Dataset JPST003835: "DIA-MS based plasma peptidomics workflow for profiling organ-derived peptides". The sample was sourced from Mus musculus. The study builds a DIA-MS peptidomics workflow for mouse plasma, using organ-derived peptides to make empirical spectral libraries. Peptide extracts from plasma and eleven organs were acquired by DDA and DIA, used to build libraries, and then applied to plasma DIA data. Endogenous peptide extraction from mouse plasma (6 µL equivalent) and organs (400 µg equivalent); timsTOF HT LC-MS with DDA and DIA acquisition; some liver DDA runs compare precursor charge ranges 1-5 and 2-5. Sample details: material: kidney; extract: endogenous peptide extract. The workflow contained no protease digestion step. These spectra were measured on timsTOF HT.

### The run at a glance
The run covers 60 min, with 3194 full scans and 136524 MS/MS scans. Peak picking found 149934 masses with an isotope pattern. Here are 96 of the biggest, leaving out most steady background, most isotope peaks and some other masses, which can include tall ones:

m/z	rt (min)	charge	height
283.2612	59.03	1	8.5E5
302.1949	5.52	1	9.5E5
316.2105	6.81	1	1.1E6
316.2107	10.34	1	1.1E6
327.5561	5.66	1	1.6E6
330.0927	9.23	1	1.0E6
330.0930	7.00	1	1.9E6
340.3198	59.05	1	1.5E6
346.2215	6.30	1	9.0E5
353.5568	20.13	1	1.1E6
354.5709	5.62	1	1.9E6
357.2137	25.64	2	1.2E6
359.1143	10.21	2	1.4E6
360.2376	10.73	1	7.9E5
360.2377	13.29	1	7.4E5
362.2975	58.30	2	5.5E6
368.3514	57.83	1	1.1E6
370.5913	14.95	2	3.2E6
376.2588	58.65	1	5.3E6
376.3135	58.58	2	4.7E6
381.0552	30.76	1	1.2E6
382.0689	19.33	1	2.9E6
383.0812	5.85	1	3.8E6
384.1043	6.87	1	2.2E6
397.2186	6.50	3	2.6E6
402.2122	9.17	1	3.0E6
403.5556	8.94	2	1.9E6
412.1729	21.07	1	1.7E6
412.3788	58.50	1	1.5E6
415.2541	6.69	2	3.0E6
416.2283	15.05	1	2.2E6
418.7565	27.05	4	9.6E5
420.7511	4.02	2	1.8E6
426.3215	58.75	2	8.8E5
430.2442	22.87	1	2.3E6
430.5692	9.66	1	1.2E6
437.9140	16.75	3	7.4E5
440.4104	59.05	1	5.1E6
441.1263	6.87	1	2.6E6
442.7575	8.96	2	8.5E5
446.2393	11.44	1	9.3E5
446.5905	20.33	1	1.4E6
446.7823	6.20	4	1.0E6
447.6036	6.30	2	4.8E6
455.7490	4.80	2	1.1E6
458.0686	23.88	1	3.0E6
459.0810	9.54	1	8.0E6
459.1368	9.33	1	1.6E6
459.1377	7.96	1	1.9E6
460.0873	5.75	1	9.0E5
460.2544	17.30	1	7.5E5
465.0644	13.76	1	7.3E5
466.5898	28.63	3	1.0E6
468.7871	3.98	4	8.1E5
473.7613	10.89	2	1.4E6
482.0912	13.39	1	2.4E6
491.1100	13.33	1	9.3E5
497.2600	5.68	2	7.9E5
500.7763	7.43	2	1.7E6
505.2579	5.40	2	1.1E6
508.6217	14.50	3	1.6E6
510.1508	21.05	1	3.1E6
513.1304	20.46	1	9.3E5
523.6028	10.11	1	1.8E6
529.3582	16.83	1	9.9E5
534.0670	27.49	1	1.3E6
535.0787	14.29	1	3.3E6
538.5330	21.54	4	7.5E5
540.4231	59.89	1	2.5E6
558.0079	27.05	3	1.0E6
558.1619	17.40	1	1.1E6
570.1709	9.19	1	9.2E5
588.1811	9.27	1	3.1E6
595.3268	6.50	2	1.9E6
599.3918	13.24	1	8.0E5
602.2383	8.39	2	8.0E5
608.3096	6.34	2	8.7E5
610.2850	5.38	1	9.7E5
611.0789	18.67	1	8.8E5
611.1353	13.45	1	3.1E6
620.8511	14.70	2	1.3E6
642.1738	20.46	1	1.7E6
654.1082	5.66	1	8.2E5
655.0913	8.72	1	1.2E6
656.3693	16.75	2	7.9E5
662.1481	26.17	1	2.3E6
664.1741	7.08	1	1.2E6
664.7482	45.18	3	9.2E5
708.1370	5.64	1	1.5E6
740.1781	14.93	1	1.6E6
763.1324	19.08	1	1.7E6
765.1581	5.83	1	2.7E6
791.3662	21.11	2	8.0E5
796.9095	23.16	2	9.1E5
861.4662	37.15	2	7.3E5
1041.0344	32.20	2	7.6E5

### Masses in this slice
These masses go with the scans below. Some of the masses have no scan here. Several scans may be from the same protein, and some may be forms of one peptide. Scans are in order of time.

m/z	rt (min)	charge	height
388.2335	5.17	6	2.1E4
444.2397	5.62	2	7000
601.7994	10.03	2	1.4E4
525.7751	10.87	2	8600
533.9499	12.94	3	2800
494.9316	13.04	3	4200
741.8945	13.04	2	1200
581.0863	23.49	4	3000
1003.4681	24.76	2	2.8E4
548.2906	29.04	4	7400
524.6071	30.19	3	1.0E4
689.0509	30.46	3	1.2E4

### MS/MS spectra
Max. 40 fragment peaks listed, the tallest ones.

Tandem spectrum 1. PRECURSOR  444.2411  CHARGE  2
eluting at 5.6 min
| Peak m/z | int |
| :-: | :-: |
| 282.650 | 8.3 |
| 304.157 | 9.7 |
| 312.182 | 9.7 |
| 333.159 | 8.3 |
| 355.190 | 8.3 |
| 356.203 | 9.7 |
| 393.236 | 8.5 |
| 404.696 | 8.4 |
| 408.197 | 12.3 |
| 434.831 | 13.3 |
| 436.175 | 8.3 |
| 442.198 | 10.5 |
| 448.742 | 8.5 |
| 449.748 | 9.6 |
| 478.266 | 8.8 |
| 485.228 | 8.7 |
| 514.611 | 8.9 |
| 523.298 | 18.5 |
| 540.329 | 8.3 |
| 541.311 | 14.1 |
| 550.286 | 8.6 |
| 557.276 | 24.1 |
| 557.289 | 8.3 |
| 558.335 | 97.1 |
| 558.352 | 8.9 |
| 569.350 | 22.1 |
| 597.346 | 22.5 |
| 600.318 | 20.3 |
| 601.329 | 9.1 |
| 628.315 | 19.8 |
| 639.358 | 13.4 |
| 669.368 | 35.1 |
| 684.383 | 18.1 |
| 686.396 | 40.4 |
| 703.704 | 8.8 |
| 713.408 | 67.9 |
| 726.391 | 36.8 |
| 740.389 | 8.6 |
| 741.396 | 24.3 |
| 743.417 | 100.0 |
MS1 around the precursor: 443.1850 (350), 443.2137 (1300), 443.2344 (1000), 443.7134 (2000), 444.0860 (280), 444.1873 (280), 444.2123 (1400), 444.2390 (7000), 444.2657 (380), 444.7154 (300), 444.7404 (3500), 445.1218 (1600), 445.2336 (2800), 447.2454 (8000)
Top candidate: GSGQARALQ
Confidence: confident, 98%
From: Peroxisomal bifunctional enzyme (Ehhadh, Q9DBM2)
Fragment annotation:
mz,ion
356.203,internal QAR
541.311,y5-NH3
557.276,b6
558.335,y5
600.318,a7
628.315,b7
669.368,y6-NH3
686.396,y6
713.408,a8
726.391,y7-NH3
741.396,b8
743.417,y7

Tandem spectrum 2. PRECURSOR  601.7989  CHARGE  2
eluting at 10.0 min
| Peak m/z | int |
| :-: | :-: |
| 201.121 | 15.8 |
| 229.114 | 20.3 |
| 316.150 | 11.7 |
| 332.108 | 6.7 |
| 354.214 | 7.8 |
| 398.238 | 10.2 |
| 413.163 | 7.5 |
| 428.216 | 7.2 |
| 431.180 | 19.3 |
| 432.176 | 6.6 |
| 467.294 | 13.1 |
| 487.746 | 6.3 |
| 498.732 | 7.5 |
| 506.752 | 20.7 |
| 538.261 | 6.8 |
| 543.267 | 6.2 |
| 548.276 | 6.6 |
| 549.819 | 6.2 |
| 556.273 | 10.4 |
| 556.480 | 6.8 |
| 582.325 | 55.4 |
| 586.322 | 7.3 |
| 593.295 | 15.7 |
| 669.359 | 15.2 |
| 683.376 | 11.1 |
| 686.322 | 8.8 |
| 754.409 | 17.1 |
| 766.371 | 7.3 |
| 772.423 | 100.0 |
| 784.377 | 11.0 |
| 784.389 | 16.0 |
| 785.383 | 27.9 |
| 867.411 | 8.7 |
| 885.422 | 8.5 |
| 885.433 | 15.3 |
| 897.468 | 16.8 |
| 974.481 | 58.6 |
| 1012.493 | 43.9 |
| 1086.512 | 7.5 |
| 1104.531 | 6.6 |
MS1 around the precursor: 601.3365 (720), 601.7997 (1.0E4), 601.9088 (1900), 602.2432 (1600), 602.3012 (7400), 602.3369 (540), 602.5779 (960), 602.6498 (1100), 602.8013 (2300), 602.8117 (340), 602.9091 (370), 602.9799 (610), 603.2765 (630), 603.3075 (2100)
Top candidate: VESDPKQLDTA
Confidence: confident, 99%
From: Peroxisomal bifunctional enzyme (Ehhadh, Q9DBM2)
Fragment annotation:
mz,ion
201.121,a2
229.114,b2
316.150,b3
332.108,internal ESD
354.214,internal PKQ
413.163,b4-H2O
428.216,internal SDPK
431.180,b4
487.746,y9(2+)
506.752,b9(2+)
543.267,y10-H2O(2+)
548.276,b10-H2O(2+)
582.325,internal PKQLD
593.295,prec-NH3(2+)
683.376,internal PKQLDT
754.409,y7-H2O
766.371,b7-H2O
772.423,y7
784.389,b7
897.468,b8
974.481,y9
1012.493,b9
1086.512,y10-NH3

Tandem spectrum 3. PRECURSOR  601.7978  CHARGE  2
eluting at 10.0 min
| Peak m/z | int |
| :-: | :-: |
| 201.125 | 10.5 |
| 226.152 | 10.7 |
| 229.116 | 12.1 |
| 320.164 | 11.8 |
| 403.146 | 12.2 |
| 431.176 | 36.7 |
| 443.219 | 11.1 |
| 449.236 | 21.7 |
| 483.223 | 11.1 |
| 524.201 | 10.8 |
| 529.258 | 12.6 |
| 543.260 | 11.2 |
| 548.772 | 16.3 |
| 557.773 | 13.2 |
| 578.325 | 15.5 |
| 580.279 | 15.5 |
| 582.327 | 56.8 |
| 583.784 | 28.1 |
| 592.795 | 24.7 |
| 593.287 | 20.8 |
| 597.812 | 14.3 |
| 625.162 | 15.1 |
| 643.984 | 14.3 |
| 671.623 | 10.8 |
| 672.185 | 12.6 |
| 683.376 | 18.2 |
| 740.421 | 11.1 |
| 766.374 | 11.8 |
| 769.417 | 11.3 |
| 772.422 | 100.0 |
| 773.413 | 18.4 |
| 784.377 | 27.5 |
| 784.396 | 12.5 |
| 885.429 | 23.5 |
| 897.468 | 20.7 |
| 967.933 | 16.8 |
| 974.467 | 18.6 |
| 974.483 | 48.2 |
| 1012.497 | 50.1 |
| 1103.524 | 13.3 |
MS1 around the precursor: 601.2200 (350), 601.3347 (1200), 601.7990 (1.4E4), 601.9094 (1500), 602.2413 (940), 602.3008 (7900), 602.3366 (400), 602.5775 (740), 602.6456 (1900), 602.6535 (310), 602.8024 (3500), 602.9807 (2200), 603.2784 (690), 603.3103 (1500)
The same precursor as scan 2 and at about the same time. Shared peaks include that scan's b2, b4, b7, b8, b9, y7 and y9.
Top candidate: VESDPKQLDTA
Confidence: confident, 99%
From: Peroxisomal bifunctional enzyme (Ehhadh, Q9DBM2)
Fragment annotation:
mz,ion
201.125,a2
229.116,b2
431.176,b4
449.236,b8(2+)
529.258,y5-H2O
543.260,y10-H2O(2+)
548.772,b10-NH3(2+)
582.327,internal PKQLD
592.795,prec-H2O(2+)
593.287,prec-NH3(2+)
683.376,internal PKQLDT
766.374,b7-H2O
772.422,y7
784.377,b7
897.468,b8
974.483,y9
1012.497,b9
1103.524,y10

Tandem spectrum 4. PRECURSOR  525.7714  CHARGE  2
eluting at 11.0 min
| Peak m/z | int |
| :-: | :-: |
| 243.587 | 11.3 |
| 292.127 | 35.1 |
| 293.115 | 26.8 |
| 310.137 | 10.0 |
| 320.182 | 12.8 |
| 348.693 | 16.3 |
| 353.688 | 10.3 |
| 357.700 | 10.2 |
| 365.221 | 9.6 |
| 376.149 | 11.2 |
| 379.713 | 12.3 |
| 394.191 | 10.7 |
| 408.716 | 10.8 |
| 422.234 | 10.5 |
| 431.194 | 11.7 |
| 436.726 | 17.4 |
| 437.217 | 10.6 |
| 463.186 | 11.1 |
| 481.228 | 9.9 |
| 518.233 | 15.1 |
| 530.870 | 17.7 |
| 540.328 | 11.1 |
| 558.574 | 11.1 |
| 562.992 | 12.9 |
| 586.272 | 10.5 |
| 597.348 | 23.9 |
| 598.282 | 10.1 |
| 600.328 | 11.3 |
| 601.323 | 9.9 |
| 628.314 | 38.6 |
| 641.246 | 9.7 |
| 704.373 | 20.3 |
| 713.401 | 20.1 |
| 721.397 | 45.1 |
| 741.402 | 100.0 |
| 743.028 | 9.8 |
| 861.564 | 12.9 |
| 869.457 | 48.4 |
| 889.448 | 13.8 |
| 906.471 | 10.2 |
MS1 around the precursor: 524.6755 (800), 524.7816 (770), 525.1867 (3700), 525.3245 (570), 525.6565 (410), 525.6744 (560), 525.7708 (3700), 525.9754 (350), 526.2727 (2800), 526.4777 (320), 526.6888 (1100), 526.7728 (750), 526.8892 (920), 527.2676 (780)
Against scan 1, the neutral mass is about 163.06 Da heavier. Recurring here: scan 1's b7 and b8. Moved by the same mass: that scan's y5 to 721.397 (y6 here), y7 to 906.471 (y8 here).
Top candidate: GSGQARALQY
Confidence: confident, 99%
From: Peroxisomal bifunctional enzyme (Ehhadh, Q9DBM2)
Fragment annotation:
mz,ion
292.127,y2-H2O
293.115,y2-NH3
310.137,y2
628.314,b7
704.373,y6-NH3
713.401,a8
721.397,y6
741.402,b8
869.457,b9
889.448,y8-NH3
906.471,y8

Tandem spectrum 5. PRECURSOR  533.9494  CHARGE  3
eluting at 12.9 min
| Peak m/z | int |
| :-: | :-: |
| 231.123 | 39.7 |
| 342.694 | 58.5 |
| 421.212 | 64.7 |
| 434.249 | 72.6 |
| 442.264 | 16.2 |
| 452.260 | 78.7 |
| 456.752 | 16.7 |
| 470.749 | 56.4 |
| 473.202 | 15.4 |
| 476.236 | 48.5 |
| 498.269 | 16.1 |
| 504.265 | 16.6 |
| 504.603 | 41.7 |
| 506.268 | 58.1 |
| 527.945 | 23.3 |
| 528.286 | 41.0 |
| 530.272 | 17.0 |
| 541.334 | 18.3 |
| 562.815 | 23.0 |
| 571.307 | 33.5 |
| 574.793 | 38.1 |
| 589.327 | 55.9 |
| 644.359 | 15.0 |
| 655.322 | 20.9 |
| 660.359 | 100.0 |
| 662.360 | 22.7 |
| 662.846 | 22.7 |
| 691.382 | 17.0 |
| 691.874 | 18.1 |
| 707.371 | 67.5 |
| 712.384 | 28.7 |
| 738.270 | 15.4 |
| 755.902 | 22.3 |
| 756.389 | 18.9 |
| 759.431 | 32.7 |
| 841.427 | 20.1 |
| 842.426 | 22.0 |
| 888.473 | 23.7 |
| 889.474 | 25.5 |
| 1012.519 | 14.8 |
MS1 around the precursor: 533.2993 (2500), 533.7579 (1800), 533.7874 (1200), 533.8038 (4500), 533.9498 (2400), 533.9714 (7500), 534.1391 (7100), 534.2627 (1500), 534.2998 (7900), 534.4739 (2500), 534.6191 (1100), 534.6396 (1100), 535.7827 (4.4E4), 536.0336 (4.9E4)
Top candidate: SVKHPYEVAIKEEA
Confidence: confident, 99%
From: Peroxisomal bifunctional enzyme (Ehhadh, Q9DBM2)
Fragment annotation:
mz,ion
421.212,b7(2+)
434.249,b4-H2O
442.264,internal AIKE
452.260,b4
470.749,b8(2+)
476.236,y4
506.268,b9(2+)
527.945,prec-H2O(3+)
528.286,prec-NH3(3+)
562.815,b10(2+)
571.307,y5-H2O
574.793,y10(2+)
589.327,y5
660.359,y6
691.382,b12(2+)
707.371,y12(2+)
712.384,b6
755.902,b13(2+)
759.431,y7
841.427,b7
888.473,y8
889.474,y8+i

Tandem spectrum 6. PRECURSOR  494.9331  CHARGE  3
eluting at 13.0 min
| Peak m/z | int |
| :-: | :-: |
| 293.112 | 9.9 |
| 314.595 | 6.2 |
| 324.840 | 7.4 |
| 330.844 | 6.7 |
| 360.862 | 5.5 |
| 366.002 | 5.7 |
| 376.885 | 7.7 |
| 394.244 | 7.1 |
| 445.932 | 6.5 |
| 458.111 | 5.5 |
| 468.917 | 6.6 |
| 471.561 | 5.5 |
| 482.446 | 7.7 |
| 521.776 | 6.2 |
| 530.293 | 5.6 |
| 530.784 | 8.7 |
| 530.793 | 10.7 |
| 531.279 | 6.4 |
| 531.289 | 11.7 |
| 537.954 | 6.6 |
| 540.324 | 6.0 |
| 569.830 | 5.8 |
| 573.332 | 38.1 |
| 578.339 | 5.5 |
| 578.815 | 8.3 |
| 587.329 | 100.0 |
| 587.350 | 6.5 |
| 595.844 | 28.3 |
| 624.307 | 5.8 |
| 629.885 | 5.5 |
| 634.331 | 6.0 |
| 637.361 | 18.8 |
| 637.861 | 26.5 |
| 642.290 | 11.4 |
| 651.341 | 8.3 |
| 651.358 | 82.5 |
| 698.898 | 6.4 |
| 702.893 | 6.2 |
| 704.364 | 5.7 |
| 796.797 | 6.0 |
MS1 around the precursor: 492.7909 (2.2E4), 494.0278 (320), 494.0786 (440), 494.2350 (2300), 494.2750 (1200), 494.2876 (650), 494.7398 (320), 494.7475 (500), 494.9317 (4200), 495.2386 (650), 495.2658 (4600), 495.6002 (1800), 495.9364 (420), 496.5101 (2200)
Top candidate: YLRGSGQARALQY
Confidence: probable, 90%
From: Peroxisomal bifunctional enzyme (Ehhadh, Q9DBM2)
Fragment annotation:
mz,ion
293.112,y2-NH3
521.776,b10-H2O(2+)
530.784,b10(2+)
578.815,b11-NH3(2+)
587.329,b11(2+)
634.331,b6
651.358,b12(2+)
704.364,y6-NH3

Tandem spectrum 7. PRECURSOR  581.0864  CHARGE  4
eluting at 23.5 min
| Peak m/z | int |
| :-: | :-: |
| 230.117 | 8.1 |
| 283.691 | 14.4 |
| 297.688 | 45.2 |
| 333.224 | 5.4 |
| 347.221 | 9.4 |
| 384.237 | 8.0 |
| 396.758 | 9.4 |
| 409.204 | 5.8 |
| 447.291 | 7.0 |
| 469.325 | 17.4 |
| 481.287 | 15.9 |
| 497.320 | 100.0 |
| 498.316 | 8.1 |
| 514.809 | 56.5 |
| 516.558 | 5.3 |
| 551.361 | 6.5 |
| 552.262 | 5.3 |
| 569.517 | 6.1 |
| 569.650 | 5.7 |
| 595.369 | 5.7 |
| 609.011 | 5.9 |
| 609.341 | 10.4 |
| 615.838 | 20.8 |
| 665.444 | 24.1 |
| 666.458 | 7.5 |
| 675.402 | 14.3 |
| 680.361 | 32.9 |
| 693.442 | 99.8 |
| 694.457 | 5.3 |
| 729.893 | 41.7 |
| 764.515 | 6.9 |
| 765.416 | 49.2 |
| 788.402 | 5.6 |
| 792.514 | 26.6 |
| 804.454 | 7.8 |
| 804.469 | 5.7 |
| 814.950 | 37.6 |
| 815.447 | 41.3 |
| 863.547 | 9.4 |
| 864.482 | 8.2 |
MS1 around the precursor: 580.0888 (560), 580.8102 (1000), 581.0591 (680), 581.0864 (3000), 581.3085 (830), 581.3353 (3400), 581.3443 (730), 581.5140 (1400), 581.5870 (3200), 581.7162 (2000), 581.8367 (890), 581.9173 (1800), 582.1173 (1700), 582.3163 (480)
Top candidate: ARVGIPVVAVESDPKQLDTAKK
Confidence: confident, 99%
From: Peroxisomal bifunctional enzyme (Ehhadh, Q9DBM2)
Fragment annotation:
mz,ion
297.688,b6(2+)
347.221,b7(2+)
384.237,b4
396.758,b8(2+)
447.291,y4
469.325,a5
497.320,b5
514.809,y9(2+)
609.011,y17(3+)
609.341,y17(3+)+i
615.838,y11(2+)
665.444,a7
675.402,y6
680.361,y12(2+)
693.442,b7
729.893,y13(2+)
764.515,a8
765.416,y14(2+)
792.514,b8
814.950,y15(2+)
815.447,b16-NH3(2+)
863.547,b9
864.482,y16(2+)

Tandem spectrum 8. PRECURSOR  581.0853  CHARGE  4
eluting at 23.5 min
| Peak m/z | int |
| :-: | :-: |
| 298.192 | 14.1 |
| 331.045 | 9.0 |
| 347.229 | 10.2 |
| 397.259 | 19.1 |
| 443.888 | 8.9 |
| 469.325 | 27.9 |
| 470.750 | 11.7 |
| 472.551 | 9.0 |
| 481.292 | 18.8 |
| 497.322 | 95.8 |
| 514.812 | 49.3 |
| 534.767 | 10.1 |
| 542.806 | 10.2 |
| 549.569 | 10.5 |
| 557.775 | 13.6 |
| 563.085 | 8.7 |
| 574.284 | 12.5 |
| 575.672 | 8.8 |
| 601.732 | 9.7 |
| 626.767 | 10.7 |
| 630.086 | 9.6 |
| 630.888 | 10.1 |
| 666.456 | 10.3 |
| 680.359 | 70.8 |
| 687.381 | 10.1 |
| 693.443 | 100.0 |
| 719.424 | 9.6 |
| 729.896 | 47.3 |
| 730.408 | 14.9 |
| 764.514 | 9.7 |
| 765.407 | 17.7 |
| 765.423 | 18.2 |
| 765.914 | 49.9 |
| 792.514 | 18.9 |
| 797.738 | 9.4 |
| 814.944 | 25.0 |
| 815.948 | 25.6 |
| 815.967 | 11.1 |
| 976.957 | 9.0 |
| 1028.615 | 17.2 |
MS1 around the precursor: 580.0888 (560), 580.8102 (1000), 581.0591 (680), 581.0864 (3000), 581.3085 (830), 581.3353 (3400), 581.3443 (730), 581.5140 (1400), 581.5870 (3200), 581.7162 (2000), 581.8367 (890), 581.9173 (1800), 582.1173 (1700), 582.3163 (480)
Same precursor as scan 7 and at about the same time. Shared peaks include scan 7's b7, b7(2+), b8, y9(2+), y12(2+), y13(2+), y14(2+) and y15(2+).
Top candidate: ARVGIPVVAVESDPKQLDTAKK
Confidence: probable, 90%
From: Peroxisomal bifunctional enzyme (Ehhadh, Q9DBM2)
Fragment annotation:
mz,ion
347.229,b7(2+)
469.325,a5
497.322,b5
514.812,y9(2+)
680.359,y12(2+)
687.381,b14-NH3(2+)
693.443,b7
729.896,y13(2+)
764.514,a8
765.407,y14(2+)
792.514,b8
814.944,y15(2+)
1028.615,y9

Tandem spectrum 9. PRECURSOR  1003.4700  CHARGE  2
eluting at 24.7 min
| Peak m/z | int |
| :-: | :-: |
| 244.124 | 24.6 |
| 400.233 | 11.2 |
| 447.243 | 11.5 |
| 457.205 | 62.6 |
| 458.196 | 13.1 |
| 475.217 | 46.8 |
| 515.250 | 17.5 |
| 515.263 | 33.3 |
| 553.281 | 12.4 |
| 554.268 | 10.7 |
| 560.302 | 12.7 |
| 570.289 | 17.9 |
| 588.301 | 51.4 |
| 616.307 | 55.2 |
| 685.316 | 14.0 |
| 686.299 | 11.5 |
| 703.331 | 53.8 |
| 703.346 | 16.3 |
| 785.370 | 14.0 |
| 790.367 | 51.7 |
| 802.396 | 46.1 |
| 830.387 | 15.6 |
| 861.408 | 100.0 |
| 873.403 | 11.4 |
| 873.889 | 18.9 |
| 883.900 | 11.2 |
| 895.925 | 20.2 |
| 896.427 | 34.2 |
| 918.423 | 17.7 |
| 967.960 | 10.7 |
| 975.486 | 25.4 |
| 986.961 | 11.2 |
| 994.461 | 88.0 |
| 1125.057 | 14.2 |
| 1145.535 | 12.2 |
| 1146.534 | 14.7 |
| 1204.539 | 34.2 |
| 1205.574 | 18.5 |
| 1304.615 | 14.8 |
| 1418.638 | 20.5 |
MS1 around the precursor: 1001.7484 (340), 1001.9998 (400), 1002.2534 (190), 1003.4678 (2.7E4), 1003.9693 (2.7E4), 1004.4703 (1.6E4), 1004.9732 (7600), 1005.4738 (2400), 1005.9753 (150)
Top candidate: TNTSALDVDDIASSTDRPQ
Confidence: confident, 99%
From: Peroxisomal bifunctional enzyme (Ehhadh, Q9DBM2)
Fragment annotation:
mz,ion
400.233,y3
457.205,b5-H2O
475.217,b5
515.263,y4
560.302,a6
570.289,b6-H2O
588.301,b6
616.307,y5
685.316,b7-H2O
686.299,b7-NH3
703.331,b7
785.370,b8-NH3
790.367,y7
802.396,b8
861.408,y8
873.403,b17-NH3(2+)
895.925,y17(2+)
896.427,y17(2+)+i
994.461,prec-H2O(2+)
1145.535,b11
1146.534,b11+i
1204.539,y11
1418.638,y13

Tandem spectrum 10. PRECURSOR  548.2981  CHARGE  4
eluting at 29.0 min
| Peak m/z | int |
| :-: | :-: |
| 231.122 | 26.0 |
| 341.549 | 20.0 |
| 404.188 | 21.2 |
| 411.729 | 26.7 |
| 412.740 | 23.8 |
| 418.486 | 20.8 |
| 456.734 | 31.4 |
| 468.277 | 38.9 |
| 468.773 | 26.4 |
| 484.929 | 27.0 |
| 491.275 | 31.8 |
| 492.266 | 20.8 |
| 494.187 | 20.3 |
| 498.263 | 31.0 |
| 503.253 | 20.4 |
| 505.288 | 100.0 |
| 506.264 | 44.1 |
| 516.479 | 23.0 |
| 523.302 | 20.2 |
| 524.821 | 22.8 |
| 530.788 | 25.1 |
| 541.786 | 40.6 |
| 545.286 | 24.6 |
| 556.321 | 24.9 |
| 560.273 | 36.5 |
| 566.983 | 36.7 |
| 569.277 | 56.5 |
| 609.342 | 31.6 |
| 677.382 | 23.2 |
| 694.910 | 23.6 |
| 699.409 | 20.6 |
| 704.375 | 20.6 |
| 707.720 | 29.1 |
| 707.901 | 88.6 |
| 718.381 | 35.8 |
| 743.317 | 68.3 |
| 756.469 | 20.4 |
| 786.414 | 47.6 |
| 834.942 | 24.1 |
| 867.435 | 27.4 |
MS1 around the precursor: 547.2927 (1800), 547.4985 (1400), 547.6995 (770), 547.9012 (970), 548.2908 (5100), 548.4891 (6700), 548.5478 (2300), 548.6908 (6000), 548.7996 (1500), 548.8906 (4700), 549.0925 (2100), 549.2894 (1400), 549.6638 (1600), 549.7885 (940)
Top candidate: ASVKHPYEVAIKEEAKLFM
Confidence: confident, 99%
From: Peroxisomal bifunctional enzyme (Ehhadh, Q9DBM2)
Fragment annotation:
mz,ion
456.734,b8(2+)
484.929,b13(3+)
498.263,y8(2+)
505.288,b5-H2O
506.264,b9(2+)
523.302,b5
541.786,b10(2+)
560.273,internal PYEVA
609.342,y5
704.375,y12(2+)
718.381,b13-NH3(2+)
867.435,y7

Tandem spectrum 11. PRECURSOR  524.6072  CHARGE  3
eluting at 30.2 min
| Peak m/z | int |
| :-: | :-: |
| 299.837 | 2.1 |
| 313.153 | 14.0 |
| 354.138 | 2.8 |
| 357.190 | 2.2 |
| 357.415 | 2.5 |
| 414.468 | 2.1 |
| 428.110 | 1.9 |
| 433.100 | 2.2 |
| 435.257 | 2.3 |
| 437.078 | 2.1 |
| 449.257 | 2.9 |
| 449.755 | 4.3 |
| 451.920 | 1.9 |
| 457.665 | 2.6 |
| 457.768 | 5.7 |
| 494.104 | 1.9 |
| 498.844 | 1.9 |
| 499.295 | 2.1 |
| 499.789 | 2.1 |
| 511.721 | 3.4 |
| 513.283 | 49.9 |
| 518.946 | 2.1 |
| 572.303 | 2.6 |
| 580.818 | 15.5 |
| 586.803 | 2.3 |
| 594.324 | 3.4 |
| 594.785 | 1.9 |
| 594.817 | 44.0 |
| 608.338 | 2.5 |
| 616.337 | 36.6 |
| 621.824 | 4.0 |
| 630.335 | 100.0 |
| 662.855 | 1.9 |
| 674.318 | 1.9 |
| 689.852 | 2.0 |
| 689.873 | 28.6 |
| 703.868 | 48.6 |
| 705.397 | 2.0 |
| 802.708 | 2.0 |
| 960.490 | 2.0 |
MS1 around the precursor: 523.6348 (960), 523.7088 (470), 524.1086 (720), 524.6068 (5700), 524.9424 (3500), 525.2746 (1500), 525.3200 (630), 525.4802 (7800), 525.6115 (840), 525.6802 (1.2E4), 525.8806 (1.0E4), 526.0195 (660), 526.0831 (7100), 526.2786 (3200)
Top candidate: RGSGQARALQYAFF
Confidence: probable, 90%
From: Peroxisomal bifunctional enzyme (Ehhadh, Q9DBM2)
Fragment annotation:
mz,ion
313.153,y2
357.190,b7(2+)
449.257,b9(2+)
513.283,b10(2+)
594.817,b11(2+)
621.824,b12-NH3(2+)
630.335,b12(2+)
703.868,b13(2+)

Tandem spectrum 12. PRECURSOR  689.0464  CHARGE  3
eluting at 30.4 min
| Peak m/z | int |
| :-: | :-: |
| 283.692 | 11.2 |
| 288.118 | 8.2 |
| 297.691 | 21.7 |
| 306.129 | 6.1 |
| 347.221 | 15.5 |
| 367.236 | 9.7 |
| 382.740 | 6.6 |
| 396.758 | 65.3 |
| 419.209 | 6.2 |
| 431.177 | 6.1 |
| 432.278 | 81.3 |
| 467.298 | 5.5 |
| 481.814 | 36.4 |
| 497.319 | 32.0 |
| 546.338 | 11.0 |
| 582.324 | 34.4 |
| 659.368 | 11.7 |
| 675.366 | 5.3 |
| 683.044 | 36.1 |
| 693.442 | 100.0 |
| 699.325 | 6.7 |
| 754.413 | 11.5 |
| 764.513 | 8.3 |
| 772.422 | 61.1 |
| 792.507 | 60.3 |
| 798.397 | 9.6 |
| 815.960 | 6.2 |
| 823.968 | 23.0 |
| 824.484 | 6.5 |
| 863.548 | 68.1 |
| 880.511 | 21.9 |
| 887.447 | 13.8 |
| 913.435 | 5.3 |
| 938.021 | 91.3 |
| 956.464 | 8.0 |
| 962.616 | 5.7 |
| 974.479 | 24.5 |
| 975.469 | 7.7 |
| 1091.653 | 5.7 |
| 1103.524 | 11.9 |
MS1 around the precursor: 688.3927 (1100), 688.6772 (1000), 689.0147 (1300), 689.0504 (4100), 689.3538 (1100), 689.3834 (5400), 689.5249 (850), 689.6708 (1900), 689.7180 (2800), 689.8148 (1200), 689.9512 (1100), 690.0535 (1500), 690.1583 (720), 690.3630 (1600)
Against scan 8, this peptide measures about 256.19 Da lighter. Shared peaks include scan 8's b5, b7, b7(2+) and b8. Shifted by that mass: scan 8's y9 to 772.422 (y7 here).
Top candidate: ARVGIPVVAVESDPKQLDTA
Confidence: confident, 99%
From: Peroxisomal bifunctional enzyme (Ehhadh, Q9DBM2)
Fragment annotation:
mz,ion
288.118,y3-H2O
297.691,b6(2+)
306.129,y3
347.221,b7(2+)
367.236,internal VGIP
396.758,b8(2+)
419.209,y4
431.177,internal VESD
432.278,b9(2+)
467.298,internal PKQL
481.814,b10(2+)
497.319,b5
546.338,b11(2+)
582.324,internal PKQLD
675.366,y6
683.044,prec-H2O(3+)
693.442,b7
754.413,y7-H2O
764.513,a8
772.422,y7
792.507,b8
823.968,b16(2+)
863.548,b9
880.511,b17(2+)
887.447,y8
938.021,b18(2+)
956.464,y9-H2O
962.616,b10
974.479,y9
1091.653,b11
1103.524,y10

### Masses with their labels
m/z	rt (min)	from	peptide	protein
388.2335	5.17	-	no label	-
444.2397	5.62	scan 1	GSGQARALQ	Ehhadh
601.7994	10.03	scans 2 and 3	VESDPKQLDTA	Ehhadh
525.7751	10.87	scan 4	GSGQARALQY	Ehhadh
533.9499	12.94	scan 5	SVKHPYEVAIKEEA	Ehhadh
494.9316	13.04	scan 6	YLRGSGQARALQY	Ehhadh
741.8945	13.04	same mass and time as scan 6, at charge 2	YLRGSGQARALQY	Ehhadh
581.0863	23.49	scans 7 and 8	ARVGIPVVAVESDPKQLDTAKK	Ehhadh
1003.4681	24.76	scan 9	TNTSALDVDDIASSTDRPQ	Ehhadh
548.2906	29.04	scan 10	ASVKHPYEVAIKEEAKLFM	Ehhadh
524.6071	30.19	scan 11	RGSGQARALQYAFF	Ehhadh
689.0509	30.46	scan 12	ARVGIPVVAVESDPKQLDTA	Ehhadh

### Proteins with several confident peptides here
- Scans 1, 2, 3, 4, 5, 6, 7, 8, 9, 10, 11 and 12: 10 peptides of Peroxisomal bifunctional enzyme (Ehhadh, Q9DBM2). These scans cover residues 237-271, 315-336 and 403-421 of its 718 residues.